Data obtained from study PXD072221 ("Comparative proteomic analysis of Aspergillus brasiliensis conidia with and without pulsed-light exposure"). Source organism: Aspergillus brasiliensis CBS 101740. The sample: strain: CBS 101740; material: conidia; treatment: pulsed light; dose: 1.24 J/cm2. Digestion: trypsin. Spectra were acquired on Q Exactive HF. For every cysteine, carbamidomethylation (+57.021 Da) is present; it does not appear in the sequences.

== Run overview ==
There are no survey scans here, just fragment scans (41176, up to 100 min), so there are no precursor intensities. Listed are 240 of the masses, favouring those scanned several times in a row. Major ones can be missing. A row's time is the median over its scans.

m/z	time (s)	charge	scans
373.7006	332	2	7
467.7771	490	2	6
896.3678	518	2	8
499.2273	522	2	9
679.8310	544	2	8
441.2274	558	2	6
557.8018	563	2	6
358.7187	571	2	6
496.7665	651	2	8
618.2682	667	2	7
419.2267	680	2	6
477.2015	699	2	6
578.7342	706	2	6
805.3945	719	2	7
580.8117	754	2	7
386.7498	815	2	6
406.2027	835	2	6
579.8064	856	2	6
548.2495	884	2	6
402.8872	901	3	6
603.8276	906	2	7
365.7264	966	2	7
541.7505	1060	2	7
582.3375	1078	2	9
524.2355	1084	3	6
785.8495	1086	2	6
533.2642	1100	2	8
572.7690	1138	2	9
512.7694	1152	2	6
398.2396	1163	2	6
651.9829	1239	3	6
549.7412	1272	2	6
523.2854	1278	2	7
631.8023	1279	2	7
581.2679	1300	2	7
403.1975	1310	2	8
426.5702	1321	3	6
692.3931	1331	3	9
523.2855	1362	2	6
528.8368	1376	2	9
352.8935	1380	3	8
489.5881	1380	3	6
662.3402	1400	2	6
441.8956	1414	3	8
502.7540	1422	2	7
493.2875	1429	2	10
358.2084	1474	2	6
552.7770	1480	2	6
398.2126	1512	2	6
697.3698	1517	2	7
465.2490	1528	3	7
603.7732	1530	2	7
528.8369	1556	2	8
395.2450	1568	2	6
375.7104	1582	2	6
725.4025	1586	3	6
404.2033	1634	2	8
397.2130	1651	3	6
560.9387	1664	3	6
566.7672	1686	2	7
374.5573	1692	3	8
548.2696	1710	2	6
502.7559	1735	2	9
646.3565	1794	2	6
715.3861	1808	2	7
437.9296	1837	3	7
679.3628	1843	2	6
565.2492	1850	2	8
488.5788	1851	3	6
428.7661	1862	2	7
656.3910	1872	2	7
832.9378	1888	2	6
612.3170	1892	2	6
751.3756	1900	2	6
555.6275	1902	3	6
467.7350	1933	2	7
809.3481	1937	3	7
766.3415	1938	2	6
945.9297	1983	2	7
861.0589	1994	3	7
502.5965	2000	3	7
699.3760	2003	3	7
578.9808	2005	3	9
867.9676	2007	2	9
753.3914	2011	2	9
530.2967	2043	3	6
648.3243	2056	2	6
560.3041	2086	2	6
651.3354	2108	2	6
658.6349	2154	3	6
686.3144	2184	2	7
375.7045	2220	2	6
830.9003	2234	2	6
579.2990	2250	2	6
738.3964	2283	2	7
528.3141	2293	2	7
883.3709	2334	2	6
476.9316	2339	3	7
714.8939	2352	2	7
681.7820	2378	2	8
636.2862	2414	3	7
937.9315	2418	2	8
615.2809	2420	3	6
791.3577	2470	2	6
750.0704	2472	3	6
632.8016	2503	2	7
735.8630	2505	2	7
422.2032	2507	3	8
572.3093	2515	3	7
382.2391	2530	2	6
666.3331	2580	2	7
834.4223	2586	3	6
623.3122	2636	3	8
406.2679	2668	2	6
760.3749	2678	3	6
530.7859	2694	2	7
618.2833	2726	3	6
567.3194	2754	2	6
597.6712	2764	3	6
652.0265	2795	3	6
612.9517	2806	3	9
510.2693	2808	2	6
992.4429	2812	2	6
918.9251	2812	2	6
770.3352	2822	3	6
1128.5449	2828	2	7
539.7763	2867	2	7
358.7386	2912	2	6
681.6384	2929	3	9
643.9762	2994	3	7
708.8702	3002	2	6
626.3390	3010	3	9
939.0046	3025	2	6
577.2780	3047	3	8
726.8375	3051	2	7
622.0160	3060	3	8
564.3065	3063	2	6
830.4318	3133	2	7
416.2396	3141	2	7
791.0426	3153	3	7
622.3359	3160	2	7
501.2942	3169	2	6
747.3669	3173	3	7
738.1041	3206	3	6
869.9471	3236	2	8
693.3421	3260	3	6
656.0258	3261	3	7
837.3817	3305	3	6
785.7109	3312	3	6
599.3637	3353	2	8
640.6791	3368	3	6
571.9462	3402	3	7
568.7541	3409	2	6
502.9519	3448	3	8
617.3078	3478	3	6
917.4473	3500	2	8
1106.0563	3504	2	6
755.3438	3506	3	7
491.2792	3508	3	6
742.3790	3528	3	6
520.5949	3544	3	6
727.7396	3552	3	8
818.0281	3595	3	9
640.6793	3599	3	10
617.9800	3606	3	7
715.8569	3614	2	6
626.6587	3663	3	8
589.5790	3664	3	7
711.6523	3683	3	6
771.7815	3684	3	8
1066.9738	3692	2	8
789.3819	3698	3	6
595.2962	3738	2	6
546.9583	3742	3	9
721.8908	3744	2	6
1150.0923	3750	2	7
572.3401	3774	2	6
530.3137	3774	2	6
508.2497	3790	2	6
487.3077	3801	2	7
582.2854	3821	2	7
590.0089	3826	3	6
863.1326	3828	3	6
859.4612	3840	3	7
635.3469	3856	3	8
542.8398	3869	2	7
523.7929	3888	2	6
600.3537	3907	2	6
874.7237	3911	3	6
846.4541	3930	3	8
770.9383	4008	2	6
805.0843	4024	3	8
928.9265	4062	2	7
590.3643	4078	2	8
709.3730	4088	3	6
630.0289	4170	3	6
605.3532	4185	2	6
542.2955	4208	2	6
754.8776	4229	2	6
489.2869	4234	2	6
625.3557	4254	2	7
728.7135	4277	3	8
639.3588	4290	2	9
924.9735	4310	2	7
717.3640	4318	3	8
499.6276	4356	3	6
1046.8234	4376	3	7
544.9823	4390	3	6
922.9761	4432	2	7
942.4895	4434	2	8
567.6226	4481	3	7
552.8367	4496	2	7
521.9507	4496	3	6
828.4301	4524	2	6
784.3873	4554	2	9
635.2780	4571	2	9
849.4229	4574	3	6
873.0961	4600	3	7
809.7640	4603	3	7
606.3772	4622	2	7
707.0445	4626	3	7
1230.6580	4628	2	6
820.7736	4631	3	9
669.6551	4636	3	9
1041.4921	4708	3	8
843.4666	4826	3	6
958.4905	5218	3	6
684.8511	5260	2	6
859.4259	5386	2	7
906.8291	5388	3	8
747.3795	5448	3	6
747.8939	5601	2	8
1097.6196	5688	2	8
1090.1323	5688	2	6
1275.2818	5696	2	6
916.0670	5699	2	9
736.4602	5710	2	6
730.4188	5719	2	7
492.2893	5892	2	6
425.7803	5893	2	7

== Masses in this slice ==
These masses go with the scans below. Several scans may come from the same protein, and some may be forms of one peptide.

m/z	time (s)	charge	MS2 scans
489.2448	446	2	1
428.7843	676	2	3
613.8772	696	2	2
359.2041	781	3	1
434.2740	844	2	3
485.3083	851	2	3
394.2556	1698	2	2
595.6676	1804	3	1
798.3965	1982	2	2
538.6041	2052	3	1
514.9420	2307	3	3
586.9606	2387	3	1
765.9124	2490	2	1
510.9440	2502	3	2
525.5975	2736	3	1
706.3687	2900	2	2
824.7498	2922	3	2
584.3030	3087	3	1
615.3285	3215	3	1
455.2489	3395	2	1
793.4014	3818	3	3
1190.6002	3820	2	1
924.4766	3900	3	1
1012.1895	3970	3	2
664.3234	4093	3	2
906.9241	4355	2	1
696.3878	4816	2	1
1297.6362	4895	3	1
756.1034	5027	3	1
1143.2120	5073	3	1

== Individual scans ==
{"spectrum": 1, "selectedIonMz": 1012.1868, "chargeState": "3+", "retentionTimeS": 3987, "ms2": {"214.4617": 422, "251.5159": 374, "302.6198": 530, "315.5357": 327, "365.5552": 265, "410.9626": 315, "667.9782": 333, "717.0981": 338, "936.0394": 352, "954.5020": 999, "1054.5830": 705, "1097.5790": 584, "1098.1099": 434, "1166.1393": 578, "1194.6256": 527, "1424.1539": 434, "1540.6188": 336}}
What it could be: no reliable match

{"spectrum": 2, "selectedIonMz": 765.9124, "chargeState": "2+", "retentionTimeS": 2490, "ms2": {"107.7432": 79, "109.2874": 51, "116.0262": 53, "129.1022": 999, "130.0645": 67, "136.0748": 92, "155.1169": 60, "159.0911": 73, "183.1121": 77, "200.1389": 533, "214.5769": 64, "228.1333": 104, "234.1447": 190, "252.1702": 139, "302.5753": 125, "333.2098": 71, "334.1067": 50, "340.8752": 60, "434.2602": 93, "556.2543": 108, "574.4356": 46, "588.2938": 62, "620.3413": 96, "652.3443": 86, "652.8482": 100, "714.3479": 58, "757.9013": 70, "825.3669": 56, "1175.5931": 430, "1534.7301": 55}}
What it could be: {"NLKPDTEIWTVSK": "near certain, 99%"}
Source protein: CENP-V/GFA domain-containing protein (ASPBRDRAFT_131017, A0A1L9UD32)
Marked peaks: y1-H2O at 129.1022 | a2 at 200.1389 | y10 at 1175.5931 | y2 at 234.1447 | b2 at 228.1333 | y11++ isotope at 652.8482 | y5 at 620.3413 | y4 at 434.2602 | y11++ at 652.3443 | immonium W at 159.0911 | y3 at 333.2098 | y10++ at 588.2938

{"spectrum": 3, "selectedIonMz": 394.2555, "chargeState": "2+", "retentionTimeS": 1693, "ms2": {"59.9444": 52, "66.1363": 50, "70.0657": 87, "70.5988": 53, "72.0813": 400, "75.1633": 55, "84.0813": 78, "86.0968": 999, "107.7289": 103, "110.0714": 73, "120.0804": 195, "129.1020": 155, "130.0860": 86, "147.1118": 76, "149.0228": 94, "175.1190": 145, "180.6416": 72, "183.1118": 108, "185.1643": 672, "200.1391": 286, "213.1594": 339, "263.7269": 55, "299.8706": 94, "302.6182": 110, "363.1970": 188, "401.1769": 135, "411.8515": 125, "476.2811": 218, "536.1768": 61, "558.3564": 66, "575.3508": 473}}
What it could be: {"LVVLTSR": "likely, 65%"}
Source protein: Proteasome subunit beta (ASPBRDRAFT_48699, A0A1L9U500), if the peptide is right
Marked peaks: immonium L/I at 86.0968 | a2 at 185.1643 | y5 at 575.3508 | immonium V at 72.0813 | b2 at 213.1594 | y4 at 476.2811 | y3 at 363.1970 | y1 at 175.1190

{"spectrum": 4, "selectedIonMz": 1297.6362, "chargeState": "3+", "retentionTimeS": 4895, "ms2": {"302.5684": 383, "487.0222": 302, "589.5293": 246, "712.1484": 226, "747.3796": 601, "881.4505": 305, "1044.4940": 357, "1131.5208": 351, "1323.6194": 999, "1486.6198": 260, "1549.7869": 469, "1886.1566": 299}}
What it could be: {"RYEIANPEASPEEIEQGVDNVLLGQEQSFQVTGSR at M+1": "toss-up, 60%"}
Source protein: t-SNARE coiled-coil homology domain-containing protein (ASPBRDRAFT_418688, A0A1L9U4B8), if the peptide is right
Marked peaks: y12 at 1323.6194 | b6 at 747.3796 | y14 at 1549.7869 | b9 at 1044.4940 | b10 at 1131.5208 | y8 at 881.4505

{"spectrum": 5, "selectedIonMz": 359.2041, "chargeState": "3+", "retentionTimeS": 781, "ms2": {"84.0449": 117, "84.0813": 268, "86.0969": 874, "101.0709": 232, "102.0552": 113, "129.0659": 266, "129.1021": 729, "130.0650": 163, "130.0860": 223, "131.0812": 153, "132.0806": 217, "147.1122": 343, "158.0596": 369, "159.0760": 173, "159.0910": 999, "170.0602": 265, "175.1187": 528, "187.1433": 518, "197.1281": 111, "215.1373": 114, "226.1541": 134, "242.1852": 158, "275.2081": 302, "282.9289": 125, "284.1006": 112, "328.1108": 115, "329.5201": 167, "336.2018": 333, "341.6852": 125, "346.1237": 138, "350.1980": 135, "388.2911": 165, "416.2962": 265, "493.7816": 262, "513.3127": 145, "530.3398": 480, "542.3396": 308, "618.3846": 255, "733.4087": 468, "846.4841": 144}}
What it could be: {"AGTLDTEIKK": "near certain, 99%"}
Source protein: CENP-V/GFA domain-containing protein (ASPBRDRAFT_131017, A0A1L9UD32)
Marked peaks: immonium L/I at 86.0969 | y1-H2O at 129.1021 | y6 at 733.4087 | y1 at 147.1122 | y2 at 275.2081 | immonium K-NH3 at 84.0813 | b2 at 129.0659 | y9-H2O++ at 493.7816 | y5 at 618.3846 | a2 at 101.0709 | y1-NH3 at 130.0860 | y3 at 388.2911 | y7 at 846.4841 | internal DTE at 346.1237 | immonium E-H2O at 84.0449 | internal DTE-H2O at 328.1108 | immonium E at 102.0552

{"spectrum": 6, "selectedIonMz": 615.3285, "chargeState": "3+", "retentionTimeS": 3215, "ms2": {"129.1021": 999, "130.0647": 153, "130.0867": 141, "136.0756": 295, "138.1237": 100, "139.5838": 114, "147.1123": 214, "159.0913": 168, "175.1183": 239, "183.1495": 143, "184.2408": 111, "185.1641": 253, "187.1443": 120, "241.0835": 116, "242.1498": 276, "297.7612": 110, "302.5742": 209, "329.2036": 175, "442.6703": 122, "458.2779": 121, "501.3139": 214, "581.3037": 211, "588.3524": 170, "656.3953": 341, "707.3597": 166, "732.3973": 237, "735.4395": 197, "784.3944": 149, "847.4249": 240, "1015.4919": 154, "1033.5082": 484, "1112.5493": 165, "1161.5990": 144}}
What it could be: {"GALQEAIKWDGSSGGVIR": "very likely, 90%"}
Source protein: Proteasome subunit beta (ASPBRDRAFT_48699, A0A1L9U500)
Marked peaks: y10 at 1033.5082 | b3 at 242.1498 | y9 at 847.4249 | y1 at 175.1183 | y8 at 732.3973 | y5 at 501.3139 | y11++ at 581.3037 | immonium W at 159.0913 | y10-H2O at 1015.4919 | y11 at 1161.5990

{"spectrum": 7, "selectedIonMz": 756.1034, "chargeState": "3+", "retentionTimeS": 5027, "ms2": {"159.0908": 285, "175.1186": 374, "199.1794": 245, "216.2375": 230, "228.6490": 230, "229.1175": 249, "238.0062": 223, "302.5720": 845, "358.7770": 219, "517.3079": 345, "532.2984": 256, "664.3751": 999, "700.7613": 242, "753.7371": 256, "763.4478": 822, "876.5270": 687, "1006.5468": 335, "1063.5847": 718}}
What it could be: {"IITTHLQQAGVEVLVFLTAGR": "very likely, 90%"}
Source protein: Amidase domain-containing protein (ASPBRDRAFT_138510, A0A1L9U3M9)
Marked peaks: y6 at 664.3751 | y7 at 763.4478 | b10 at 1063.5847 | y8 at 876.5270 | y1 at 175.1186 | y5 at 517.3079 | b10++ at 532.2984 | internal VE at 229.1175 | a2 at 199.1794

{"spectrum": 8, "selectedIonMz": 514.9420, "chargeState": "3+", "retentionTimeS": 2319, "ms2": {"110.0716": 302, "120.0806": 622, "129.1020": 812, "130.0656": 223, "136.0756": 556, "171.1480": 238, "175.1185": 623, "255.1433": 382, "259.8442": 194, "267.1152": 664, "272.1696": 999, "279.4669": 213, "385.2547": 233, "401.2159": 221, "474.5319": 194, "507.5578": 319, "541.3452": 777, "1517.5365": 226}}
What it could be: unidentified

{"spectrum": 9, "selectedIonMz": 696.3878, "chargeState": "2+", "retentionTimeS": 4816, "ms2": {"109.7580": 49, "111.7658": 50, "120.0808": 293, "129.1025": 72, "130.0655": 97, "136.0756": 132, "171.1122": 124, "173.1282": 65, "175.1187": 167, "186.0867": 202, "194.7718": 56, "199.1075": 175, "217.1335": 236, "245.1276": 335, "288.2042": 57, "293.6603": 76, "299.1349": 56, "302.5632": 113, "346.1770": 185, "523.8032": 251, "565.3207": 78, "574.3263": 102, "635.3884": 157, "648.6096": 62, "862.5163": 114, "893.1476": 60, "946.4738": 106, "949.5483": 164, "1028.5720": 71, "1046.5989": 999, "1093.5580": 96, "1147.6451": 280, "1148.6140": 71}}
What it could be: {"FPTPSNLSFLLR": "near certain, 99%"}
Source protein: Spermatogenesis-associated protein 20-like TRX domain-containing protein (ASPBRDRAFT_194611, A0A1L9UPU2)
Marked peaks: y9 at 1046.5989 | b2 at 245.1276 | immonium F at 120.0808 | y10 at 1147.6451 | y9++ at 523.8032 | a2 at 217.1335 | b3 at 346.1770 | internal PT at 199.1075 | y1 at 175.1187 | y8 at 949.5483 | y5 at 635.3884 | internal PT-CO at 171.1122 | y7 at 862.5163 | y10++ at 574.3263 | y10-H2O++ at 565.3207 | y2 at 288.2042 | internal PSN at 299.1349

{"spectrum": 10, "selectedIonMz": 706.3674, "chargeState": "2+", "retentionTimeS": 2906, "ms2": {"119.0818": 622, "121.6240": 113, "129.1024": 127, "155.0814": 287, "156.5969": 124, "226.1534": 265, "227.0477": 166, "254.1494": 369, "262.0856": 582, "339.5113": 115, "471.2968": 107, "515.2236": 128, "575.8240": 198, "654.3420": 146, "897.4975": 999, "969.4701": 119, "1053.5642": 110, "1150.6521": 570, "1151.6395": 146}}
What it could be: {"TCPGVPSELLNPK": "very likely, 90%"}
Source protein: Phosphoenolpyruvate carboxykinase (ATP) (ASPBRDRAFT_166695, A0A1L9V113)
Marked peaks: y8 at 897.4975 | b2 at 262.0856 | y11 at 1150.6521 | internal PGV at 254.1494 | internal PG at 155.0814 | y2-H2O at 226.1534 | y11++ at 575.8240 | internal PSELLN at 654.3420 | b5 at 515.2236 | y1-H2O at 129.1024 | y4 at 471.2968

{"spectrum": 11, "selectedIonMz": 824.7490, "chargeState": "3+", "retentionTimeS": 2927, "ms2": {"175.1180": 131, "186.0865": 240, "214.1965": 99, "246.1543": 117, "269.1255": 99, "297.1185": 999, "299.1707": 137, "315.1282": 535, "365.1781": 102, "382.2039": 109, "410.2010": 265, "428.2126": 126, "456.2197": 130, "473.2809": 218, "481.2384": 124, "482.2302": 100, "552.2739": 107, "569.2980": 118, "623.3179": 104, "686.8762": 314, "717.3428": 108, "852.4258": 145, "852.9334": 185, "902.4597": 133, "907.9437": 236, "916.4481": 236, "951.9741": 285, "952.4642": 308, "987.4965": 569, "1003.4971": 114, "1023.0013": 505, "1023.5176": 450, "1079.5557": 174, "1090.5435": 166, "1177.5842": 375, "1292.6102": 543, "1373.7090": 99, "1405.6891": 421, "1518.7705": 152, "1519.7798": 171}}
What it could be: {"EGQLAAAQNALLDSSTGKEDQVAR": "near certain, 99%"}
Source protein: t-SNARE coiled-coil homology domain-containing protein (ASPBRDRAFT_418688, A0A1L9U4B8)
Marked peaks: b3-H2O at 297.1185 | y19++ at 987.4965 | y12 at 1292.6102 | b3 at 315.1282 | y20++ at 1023.0013 | y13 at 1405.6891 | y11 at 1177.5842 | y18++ at 951.9741 | b4-H2O at 410.2010 | internal GQ at 186.0865 | y17++ at 916.4481 | y17-NH3++ at 907.9437 | y4 at 473.2809 | y16++ isotope at 852.9334 | y21++ at 1079.5557 | y14 isotope at 1519.7798 | y10 at 1090.5435 | y14 at 1518.7705 | y16++ at 852.4258 | internal GQL at 299.1707 | y8 at 902.4597 | y1 at 175.1180 | b4 at 428.2126 | b5-H2O at 481.2384 | y2 at 246.1543 | y9 at 1003.4971 | y6 at 717.3428 | b6-H2O at 552.2739 | b7-H2O at 623.3179 | b5-NH3 at 482.2302

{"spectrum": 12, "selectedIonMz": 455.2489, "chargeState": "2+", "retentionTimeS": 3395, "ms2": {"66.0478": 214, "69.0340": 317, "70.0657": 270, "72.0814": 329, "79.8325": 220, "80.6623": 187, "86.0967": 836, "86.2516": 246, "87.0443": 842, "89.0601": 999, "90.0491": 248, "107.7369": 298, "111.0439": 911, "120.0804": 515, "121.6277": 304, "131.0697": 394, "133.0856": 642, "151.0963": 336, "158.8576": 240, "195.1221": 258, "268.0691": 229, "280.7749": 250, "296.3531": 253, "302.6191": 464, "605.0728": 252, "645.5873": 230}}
What it could be: none found

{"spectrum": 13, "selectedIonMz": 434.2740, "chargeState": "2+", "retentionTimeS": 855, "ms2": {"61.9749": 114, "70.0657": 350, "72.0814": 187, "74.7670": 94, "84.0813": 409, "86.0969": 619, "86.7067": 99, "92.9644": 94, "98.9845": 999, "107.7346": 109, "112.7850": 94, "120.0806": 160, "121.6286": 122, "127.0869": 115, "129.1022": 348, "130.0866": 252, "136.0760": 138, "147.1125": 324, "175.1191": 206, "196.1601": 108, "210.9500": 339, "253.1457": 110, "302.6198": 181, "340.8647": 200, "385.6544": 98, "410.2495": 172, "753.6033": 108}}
What it could be: no peptide assigned

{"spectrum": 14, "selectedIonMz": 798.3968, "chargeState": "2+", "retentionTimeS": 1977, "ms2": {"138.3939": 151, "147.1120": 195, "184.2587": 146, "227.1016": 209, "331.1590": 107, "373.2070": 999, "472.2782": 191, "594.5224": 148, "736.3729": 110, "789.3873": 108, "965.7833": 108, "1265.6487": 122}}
What it could be: {"VSGSSNTLNYTVPEK": "very likely, 90%"}
Source protein: CENP-V/GFA domain-containing protein (ASPBRDRAFT_121319, A0A1L9UNQ5)
Marked peaks: y3 at 373.2070 | internal PE at 227.1016 | y1 at 147.1120 | y4 at 472.2782 | y11 at 1265.6487 | y6 at 736.3729 | prec-H2O++ at 789.3873 | b4 at 331.1590

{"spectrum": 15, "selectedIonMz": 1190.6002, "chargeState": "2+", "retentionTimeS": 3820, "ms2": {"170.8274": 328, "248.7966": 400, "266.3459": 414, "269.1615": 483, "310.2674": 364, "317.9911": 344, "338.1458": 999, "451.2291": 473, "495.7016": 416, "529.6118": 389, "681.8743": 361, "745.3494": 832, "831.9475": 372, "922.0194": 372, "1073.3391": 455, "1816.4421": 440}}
What it could be: {"EAHLVEGTAAETITPIPYDTHI at M+2": "toss-up, 60%"}
Source protein: 60S ribosomal protein L21 (ASPBRDRAFT_37781, A0A1L9UUU2), if the peptide is right
Marked peaks: b3 at 338.1458 | y6 at 745.3494 | y2 at 269.1615 | b4 at 451.2291

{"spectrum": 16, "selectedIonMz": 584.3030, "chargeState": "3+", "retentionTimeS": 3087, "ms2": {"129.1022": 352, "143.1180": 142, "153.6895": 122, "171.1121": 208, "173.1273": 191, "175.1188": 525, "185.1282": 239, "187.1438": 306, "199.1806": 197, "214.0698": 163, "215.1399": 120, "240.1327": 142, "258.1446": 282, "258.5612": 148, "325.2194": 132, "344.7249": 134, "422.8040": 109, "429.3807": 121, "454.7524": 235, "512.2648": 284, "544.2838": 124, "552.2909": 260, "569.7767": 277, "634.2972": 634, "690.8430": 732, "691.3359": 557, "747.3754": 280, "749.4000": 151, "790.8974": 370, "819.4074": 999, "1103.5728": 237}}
What it could be: {"LGSLLEDDEYRTLAR": "near certain, 99%"}
Source protein: Spermatogenesis-associated protein 20-like TRX domain-containing protein (ASPBRDRAFT_194611, A0A1L9UPU2)
Marked peaks: y14++ at 819.4074 | y11++ at 690.8430 | y10++ at 634.2972 | y1 at 175.1188 | y13++ at 790.8974 | internal TL-CO at 187.1438 | y8++ at 512.2648 | b3 at 258.1446 | y12++ at 747.3754 | y9++ at 569.7767 | internal LA at 185.1282 | y7++ at 454.7524 | b2 at 171.1121 | b3-H2O at 240.1327 | a2 at 143.1180 | internal TL at 215.1399

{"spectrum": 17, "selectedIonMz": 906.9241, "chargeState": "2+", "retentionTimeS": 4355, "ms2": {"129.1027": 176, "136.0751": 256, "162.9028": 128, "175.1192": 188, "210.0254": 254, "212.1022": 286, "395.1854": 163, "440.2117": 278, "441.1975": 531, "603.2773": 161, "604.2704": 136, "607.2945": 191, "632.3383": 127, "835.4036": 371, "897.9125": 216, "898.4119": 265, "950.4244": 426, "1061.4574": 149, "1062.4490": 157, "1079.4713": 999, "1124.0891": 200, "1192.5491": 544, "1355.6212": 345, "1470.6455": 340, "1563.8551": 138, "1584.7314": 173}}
What it could be: {"QTLDYIEDEVNNGFR": "near certain, 99%"}
Source protein: t-SNARE coiled-coil homology domain-containing protein (ASPBRDRAFT_418688, A0A1L9U4B8)
Marked peaks: y9 at 1079.4713 | y10 at 1192.5491 | b4-NH3 at 441.1975 | y8 at 950.4244 | y7 at 835.4036 | y11 at 1355.6212 | y12 at 1470.6455 | b2-H2O at 212.1022 | b4-H2O at 440.2117 | prec-NH3++ at 898.4119 | immonium Y at 136.0751 | prec-H2O++ at 897.9125 | y5 at 607.2945 | y1 at 175.1192 | b5-H2O at 603.2773 | y9-NH3 at 1062.4490 | y9-H2O at 1061.4574

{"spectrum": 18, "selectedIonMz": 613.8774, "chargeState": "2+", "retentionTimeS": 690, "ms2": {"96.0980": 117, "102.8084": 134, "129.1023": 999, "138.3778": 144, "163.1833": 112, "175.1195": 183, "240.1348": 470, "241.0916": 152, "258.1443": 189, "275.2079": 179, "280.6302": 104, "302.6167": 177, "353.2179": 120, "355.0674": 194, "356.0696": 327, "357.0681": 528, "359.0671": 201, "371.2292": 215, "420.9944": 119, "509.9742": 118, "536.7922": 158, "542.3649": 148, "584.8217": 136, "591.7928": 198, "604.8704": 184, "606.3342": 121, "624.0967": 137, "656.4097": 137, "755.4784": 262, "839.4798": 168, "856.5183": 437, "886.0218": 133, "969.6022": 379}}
What it could be: {"EKLTVNGPIKK": "near certain, 99%"}
Source protein: CENP-V/GFA domain-containing protein (ASPBRDRAFT_131017, A0A1L9UD32)
Marked peaks: y1-H2O at 129.1023 | b2-H2O at 240.1348 | y8 at 856.5183 | y9 at 969.6022 | y7 at 755.4784 | b3 at 371.2292 | b2 at 258.1443 | prec-H2O++ at 604.8704 | y2 at 275.2079 | y5 at 542.3649 | y6 at 656.4097 | b3-H2O at 353.2179

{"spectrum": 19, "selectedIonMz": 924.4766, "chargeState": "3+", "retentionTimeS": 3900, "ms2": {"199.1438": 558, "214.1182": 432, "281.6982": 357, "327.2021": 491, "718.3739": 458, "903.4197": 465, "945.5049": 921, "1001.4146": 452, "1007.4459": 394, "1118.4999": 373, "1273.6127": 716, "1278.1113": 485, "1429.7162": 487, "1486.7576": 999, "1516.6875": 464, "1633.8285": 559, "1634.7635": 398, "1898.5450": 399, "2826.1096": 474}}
What it could be: {"VVQAGTLADASKLNEGVDVEFYTSTR at M+1": "toss-up, 60%"}
Source protein: CENP-V/GFA domain-containing protein (ASPBRDRAFT_121319, A0A1L9UNQ5), if the peptide is right
Marked peaks: y11 at 1273.6127 | b2 at 199.1438 | b3 at 327.2021 | y24-NH3++ at 1278.1113 | y7 at 903.4197 | y13 at 1516.6875

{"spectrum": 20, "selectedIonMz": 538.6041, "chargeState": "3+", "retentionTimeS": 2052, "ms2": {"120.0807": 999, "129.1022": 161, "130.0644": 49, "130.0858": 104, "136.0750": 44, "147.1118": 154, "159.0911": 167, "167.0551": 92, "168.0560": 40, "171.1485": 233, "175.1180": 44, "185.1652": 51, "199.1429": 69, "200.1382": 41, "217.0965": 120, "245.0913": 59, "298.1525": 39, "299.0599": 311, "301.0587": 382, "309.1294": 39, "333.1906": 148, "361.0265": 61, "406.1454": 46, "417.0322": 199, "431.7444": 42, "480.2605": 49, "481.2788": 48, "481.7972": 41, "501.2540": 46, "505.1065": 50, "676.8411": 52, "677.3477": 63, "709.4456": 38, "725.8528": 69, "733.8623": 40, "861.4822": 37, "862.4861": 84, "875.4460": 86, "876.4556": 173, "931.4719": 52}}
What it could be: {"FNGGGHINHSLFWK": "very likely, 90%"}
Source protein: Superoxide dismutase (ASPBRDRAFT_39460, A0A1L9URV2)
Marked peaks: immonium F at 120.0807 | immonium W at 159.0911 | y1-H2O at 129.1022 | y1 at 147.1118 | y2 at 333.1906 | y1-NH3 at 130.0858 | y12++ isotope at 677.3477 | b2-NH3 at 245.0913 | y7 at 931.4719 | y12++ at 676.8411 | y3 at 480.2605 | y13++ at 733.8623 | internal GGGH at 309.1294

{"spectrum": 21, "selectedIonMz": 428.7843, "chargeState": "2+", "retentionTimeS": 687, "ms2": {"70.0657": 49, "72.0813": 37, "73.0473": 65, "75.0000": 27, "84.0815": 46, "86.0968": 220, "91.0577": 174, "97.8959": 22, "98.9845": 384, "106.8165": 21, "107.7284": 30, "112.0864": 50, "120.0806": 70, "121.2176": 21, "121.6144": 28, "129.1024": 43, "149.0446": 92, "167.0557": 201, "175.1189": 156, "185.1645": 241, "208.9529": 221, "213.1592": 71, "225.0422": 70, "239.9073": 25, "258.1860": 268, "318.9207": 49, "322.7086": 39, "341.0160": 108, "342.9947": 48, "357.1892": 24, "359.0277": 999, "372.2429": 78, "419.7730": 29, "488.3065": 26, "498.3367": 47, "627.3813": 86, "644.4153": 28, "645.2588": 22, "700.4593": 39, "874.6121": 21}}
What it could be: unassigned

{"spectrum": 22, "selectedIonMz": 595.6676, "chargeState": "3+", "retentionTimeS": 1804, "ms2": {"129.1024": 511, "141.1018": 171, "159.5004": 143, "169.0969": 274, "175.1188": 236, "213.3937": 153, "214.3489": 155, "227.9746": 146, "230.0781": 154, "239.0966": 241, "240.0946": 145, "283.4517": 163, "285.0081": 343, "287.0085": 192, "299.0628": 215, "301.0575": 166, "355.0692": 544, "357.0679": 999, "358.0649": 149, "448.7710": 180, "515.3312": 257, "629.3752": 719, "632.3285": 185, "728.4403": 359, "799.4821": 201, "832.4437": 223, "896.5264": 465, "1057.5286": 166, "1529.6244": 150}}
What it could be: {"LKTGTESATPAVNGVIAR": "very likely, 90%"}
Source protein: Spermatogenesis-associated protein 20-like TRX domain-containing protein (ASPBRDRAFT_194611, A0A1L9UPU2)
Marked peaks: y6 at 629.3752 | y9 at 896.5264 | y7 at 728.4403 | y5 at 515.3312 | y1 at 175.1188 | y8 at 799.4821 | y9++ at 448.7710

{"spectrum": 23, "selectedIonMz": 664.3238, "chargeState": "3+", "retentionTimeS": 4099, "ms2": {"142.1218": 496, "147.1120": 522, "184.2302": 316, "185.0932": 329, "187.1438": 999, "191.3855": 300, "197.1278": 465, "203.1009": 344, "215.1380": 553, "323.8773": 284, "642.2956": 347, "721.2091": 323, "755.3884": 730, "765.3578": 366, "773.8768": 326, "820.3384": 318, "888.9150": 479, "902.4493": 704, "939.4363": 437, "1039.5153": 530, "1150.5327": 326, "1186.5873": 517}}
What it could be: {"LTTEQTMFHFISGYTSK": "near certain, 99%"}
Source protein: Phosphoenolpyruvate carboxykinase (ATP) (ASPBRDRAFT_166695, A0A1L9V113)
Marked peaks: a2 at 187.1438 | y7 at 755.3884 | y8 at 902.4493 | b2 at 215.1380 | y9 at 1039.5153 | y1 at 147.1120 | y10 at 1186.5873 | y15++ at 888.9150 | b2-H2O at 197.1278 | y16++ at 939.4363 | y13-NH3++ at 765.3578 | internal TT at 203.1009 | internal TT-H2O at 185.0932 | y13++ at 773.8768

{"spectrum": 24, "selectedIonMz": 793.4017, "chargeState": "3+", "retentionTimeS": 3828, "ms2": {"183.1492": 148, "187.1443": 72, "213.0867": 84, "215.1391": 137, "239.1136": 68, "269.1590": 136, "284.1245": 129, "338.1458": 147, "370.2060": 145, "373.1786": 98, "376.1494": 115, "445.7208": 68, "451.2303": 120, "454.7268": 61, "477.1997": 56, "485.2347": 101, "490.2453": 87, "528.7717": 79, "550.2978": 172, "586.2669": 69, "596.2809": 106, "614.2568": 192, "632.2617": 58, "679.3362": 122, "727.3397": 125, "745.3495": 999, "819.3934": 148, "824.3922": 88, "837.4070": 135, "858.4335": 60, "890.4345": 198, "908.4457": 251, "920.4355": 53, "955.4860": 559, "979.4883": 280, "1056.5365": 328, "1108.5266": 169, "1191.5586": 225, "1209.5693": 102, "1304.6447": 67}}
What it could be: {"EAHLVEGTAAETITPIPYDTHI": "near certain, 99%"}
Source protein: 60S ribosomal protein L21 (ASPBRDRAFT_37781, A0A1L9UUU2)
Marked peaks: y6 at 745.3495 | y8 at 955.4860 | y9 at 1056.5365 | b10 at 979.4883 | b9 at 908.4457 | b12-H2O at 1191.5586 | b9-H2O at 890.4345 | internal PYDTH at 614.2568 | b5 at 550.2978 | b11 at 1108.5266 | b8-H2O at 819.3934 | b3 at 338.1458 | y3 at 370.2060 | internal TI at 215.1391 | y2 at 269.1590 | b8 at 837.4070 | y6-H2O at 727.3397 | b6 at 679.3362 | b4 at 451.2303 | internal PYD at 376.1494 | b12-H2O++ at 596.2809 | b12 at 1209.5693 | y4 at 485.2347 | y6++ at 373.1786 | b10++ at 490.2453 | y9++ at 528.7717 | internal TI-CO at 187.1443 | b9-H2O++ at 445.7208 | internal TH at 239.1136 | b13-H2O at 1304.6447 | b9++ at 454.7268 | y7 at 858.4335 | internal PYDT at 477.1997

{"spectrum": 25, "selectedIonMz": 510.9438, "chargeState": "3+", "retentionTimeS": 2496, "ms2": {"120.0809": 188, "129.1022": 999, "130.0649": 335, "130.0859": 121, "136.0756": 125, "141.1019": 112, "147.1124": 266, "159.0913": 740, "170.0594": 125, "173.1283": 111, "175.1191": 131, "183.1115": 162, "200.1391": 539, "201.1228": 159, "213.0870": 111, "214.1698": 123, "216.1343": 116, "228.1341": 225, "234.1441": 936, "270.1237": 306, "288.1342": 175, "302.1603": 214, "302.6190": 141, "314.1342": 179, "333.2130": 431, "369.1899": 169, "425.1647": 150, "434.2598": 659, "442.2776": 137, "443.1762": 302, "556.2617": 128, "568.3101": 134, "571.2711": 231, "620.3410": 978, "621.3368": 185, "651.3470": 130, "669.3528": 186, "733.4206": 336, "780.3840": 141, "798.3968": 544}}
Same neutral mass as scan 2, in a different charge state and at about the same time. Recurring here: that scan's b2, y2, y3, y4 and y5.
What it could be: {"NLKPDTEIWTVSK": "near certain, 99%"}
Source protein: CENP-V/GFA domain-containing protein (ASPBRDRAFT_131017, A0A1L9UD32)
Marked peaks: y1-H2O at 129.1022 | y5 at 620.3410 | y2 at 234.1441 | immonium W at 159.0913 | y4 at 434.2598 | b7 at 798.3968 | a2 at 200.1391 | y3 at 333.2130 | y6 at 733.4206 | internal WT-H2O at 270.1237 | internal PDTE at 443.1762 | y1 at 147.1124 | b2 at 228.1341 | y5-NH3++ at 302.1603 | b6 at 669.3528 | internal PDT at 314.1342 | internal WT at 288.1342 | internal TV-H2O at 183.1115 | internal TV at 201.1228 | b7-H2O at 780.3840 | b5 at 568.3101 | b6-H2O at 651.3470 | internal PDTEI at 556.2617 | y1-NH3 at 130.0859 | y2-H2O at 216.1343 | internal TV-CO at 173.1283 | internal PD at 213.0870

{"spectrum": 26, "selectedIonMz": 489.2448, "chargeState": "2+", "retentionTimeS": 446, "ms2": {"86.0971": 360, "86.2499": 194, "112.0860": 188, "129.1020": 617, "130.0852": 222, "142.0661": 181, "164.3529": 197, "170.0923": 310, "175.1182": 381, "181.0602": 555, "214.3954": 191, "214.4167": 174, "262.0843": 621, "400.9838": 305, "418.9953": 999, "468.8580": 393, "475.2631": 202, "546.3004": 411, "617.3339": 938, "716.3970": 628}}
What it could be: {"NM(ox)VAASVNR": "near certain, 99%"}
Source protein: Phosphoenolpyruvate carboxykinase (ATP) (ASPBRDRAFT_166695, A0A1L9V113)
Marked peaks: y6 at 617.3339 | y7 at 716.3970 | b2 at 262.0843 | y5 at 546.3004 | y1 at 175.1182 | y4 at 475.2631 | immonium R-NH3 at 112.0860

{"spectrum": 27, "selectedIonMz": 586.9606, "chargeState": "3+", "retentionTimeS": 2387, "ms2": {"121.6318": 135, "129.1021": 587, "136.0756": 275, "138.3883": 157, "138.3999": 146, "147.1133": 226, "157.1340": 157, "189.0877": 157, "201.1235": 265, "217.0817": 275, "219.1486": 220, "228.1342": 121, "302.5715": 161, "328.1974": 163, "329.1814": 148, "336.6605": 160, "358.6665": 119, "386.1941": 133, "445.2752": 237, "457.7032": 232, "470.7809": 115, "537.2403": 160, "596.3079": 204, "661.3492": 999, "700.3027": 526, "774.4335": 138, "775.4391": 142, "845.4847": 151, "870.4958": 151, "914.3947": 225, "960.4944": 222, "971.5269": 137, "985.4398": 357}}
What it could be: {"VGHENYVDAISEVQAK": "near certain, 99%"}
Source protein: 26S proteasome regulatory subunit 6A (ASPBRDRAFT_44893, A0A1L9UG72)
Marked peaks: y6 at 661.3492 | a2 at 129.1021 | b6 at 700.3027 | b9 at 985.4398 | immonium Y at 136.0756 | internal SE at 217.0817 | y2-NH3 at 201.1235 | y4 at 445.2752 | b8++ at 457.7032 | y1 at 147.1133 | b8 at 914.3947 | y9 at 960.4944 | y3-H2O at 328.1974 | b5 at 537.2403 | internal SE-CO at 189.0877 | y3-NH3 at 329.1814 | y7 at 774.4335 | internal VQ at 228.1342

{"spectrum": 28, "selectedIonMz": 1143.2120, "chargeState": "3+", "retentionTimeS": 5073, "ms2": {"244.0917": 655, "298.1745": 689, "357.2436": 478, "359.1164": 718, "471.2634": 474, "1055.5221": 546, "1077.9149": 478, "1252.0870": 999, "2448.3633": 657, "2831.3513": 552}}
What it could be: {"DQDPVTGPIPVFGVDM(ox)WEHAYYLQYLNNK at M+2": "toss-up, 45%", "DQDPVTGPIPVFGVDMW(ox)EHAYYLQYLNNK at M+2": "long shot, 10%"}
Localization is not certain.
Source protein: Superoxide dismutase (ASPBRDRAFT_39460, A0A1L9URV2), if the peptide is right
Marked peaks (best match): y20++ at 1252.0870 | b3 at 359.1164 | internal PVT at 298.1745 | b2 at 244.0917 | y4-NH3 at 471.2634

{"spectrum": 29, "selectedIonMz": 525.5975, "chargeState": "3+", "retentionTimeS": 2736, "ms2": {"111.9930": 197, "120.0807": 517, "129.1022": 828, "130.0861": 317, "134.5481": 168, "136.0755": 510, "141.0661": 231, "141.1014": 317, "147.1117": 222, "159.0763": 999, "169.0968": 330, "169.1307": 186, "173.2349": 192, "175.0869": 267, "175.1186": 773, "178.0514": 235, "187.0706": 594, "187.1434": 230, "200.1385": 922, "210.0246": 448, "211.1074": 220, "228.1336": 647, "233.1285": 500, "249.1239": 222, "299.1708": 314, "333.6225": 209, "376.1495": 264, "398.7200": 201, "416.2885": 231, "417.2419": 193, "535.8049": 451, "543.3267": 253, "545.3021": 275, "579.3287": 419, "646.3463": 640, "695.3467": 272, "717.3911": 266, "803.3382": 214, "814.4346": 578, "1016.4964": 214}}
What it could be: {"NLAPYDSPATQLER": "near certain, 99%"}
Source protein: Superoxide dismutase (ASPBRDRAFT_39460, A0A1L9URV2)
Marked peaks: a2 at 200.1385 | y1 at 175.1186 | b2 at 228.1336 | y5 at 646.3463 | y7 at 814.4346 | immonium Y at 136.0755 | b3 at 299.1708 | y4 at 545.3021 | y6 at 717.3911 | internal PYD at 376.1495 | b2-NH3 at 211.1074 | y9 at 1016.4964 | y7-H2O++ at 398.7200 | y3 at 417.2419

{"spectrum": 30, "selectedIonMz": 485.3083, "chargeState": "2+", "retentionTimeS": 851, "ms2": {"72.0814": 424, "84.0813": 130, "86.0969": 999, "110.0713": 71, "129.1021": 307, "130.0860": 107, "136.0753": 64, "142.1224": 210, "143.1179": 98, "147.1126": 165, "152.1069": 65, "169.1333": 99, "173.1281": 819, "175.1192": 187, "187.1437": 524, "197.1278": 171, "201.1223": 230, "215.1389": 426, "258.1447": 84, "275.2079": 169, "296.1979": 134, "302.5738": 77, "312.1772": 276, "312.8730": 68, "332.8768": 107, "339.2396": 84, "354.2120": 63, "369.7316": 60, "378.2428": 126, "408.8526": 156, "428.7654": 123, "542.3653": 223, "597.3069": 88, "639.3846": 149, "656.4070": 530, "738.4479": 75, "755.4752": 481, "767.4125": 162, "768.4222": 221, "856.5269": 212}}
Compared with scan 18, this peptide measures about 257.14 Da lighter. The peaks in common include scan 18's y2, y5, y6, y7 and y8.
What it could be: {"LTVNGPIKK": "near certain, 99%"}
Source protein: CENP-V/GFA domain-containing protein (ASPBRDRAFT_131017, A0A1L9UD32)
Marked peaks: immonium L/I at 86.0969 | internal TV-CO at 173.1281 | y6 at 656.4070 | a2 at 187.1437 | y7 at 755.4752 | b2 at 215.1389 | immonium V at 72.0814 | y1-H2O at 129.1021 | internal TV at 201.1223 | y5 at 542.3653 | y8 at 856.5269 | b2-H2O at 197.1278 | y2 at 275.2079 | y1 at 147.1126 | y6-NH3 at 639.3846 | b3-H2O at 296.1979 | immonium K-NH3 at 84.0813 | y7++ at 378.2428 | y8++ at 428.7654 | y1-NH3 at 130.0860 | internal PIK at 339.2396 | y7-NH3 at 738.4479 | y7-NH3++ at 369.7316

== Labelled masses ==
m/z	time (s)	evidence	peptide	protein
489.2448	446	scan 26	NM(ox)VAASVNR	Phosphoenolpyruvate carboxykinase (ATP) (A0A1L9V113)
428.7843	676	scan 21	unknown	-
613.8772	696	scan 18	EKLTVNGPIKK	CENP-V/GFA domain-containing protein (A0A1L9UD32)
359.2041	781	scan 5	AGTLDTEIKK	CENP-V/GFA domain-containing protein (A0A1L9UD32)
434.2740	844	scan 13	unknown	-
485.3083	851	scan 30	LTVNGPIKK	CENP-V/GFA domain-containing protein (A0A1L9UD32)
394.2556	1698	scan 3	LVVLTSR (uncertain)	Proteasome subunit beta (A0A1L9U500), if the peptide is right
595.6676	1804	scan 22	LKTGTESATPAVNGVIAR	Spermatogenesis-associated protein 20-like TRX domain-containing protein (A0A1L9UPU2)
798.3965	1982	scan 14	VSGSSNTLNYTVPEK	CENP-V/GFA domain-containing protein (A0A1L9UNQ5)
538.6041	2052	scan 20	FNGGGHINHSLFWK	Superoxide dismutase (A0A1L9URV2)
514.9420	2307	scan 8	unknown	-
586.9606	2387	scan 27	VGHENYVDAISEVQAK	26S proteasome regulatory subunit 6A (A0A1L9UG72)
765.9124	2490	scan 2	NLKPDTEIWTVSK	CENP-V/GFA domain-containing protein (A0A1L9UD32)
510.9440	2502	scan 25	NLKPDTEIWTVSK	CENP-V/GFA domain-containing protein (A0A1L9UD32)
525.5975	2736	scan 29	NLAPYDSPATQLER	Superoxide dismutase (A0A1L9URV2)
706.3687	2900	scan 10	TCPGVPSELLNPK	Phosphoenolpyruvate carboxykinase (ATP) (A0A1L9V113)
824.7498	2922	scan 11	EGQLAAAQNALLDSSTGKEDQVAR	t-SNARE coiled-coil homology domain-containing protein (A0A1L9U4B8)
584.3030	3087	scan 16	LGSLLEDDEYRTLAR	Spermatogenesis-associated protein 20-like TRX domain-containing protein (A0A1L9UPU2)
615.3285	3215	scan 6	GALQEAIKWDGSSGGVIR	Proteasome subunit beta (A0A1L9U500)
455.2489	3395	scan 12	unknown	-
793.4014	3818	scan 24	EAHLVEGTAAETITPIPYDTHI	60S ribosomal protein L21 (A0A1L9UUU2)
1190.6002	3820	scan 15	EAHLVEGTAAETITPIPYDTHI at M+2 (uncertain)	60S ribosomal protein L21 (A0A1L9UUU2), if the peptide is right
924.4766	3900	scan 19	VVQAGTLADASKLNEGVDVEFYTSTR at M+1 (uncertain)	CENP-V/GFA domain-containing protein (A0A1L9UNQ5), if the peptide is right
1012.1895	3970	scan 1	unknown	-
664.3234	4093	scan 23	LTTEQTMFHFISGYTSK	Phosphoenolpyruvate carboxykinase (ATP) (A0A1L9V113)
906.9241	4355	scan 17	QTLDYIEDEVNNGFR	t-SNARE coiled-coil homology domain-containing protein (A0A1L9U4B8)
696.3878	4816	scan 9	FPTPSNLSFLLR	Spermatogenesis-associated protein 20-like TRX domain-containing protein (A0A1L9UPU2)
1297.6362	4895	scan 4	RYEIANPEASPEEIEQGVDNVLLGQEQSFQVTGSR at M+1 (uncertain)	t-SNARE coiled-coil homology domain-containing protein (A0A1L9U4B8), if the peptide is right
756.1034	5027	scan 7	IITTHLQQAGVEVLVFLTAGR	Amidase domain-containing protein (A0A1L9U3M9)
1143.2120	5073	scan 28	DQDPVTGPIPVFGVDM(ox)WEHAYYLQYLNNK at M+2 (only a guess)	Superoxide dismutase (A0A1L9URV2), if the peptide is right

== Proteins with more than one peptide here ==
- Scans 2, 5, 18, 25 and 30: 4 peptides of CENP-V/GFA domain-containing protein (ASPBRDRAFT_131017, A0A1L9UD32). These scans cover residues 49-59 and 97-119 of its 136 residues.
- Scans 9, 16 and 22: 3 peptides of Spermatogenesis-associated protein 20-like TRX domain-containing protein (ASPBRDRAFT_194611, A0A1L9UPU2). These scans cover residues 236-247, 607-624 and 629-643 of its 784 residues.
- Scans 10, 23 and 26: 3 peptides of Phosphoenolpyruvate carboxykinase (ATP) (ASPBRDRAFT_166695, A0A1L9V113). These scans cover residues 44-52, 429-445 and 545-557 of its 600 residues.
- Scans 11 and 17: 2 peptides of t-SNARE coiled-coil homology domain-containing protein (ASPBRDRAFT_418688, A0A1L9U4B8). These scans cover residues 70-108 of its 306 residues. Scan 4 may belong here too.
- Scans 20 and 29: 2 peptides of Superoxide dismutase (ASPBRDRAFT_39460, A0A1L9URV2). These scans cover residues 69-96 of its 210 residues. Scan 28 may belong here too.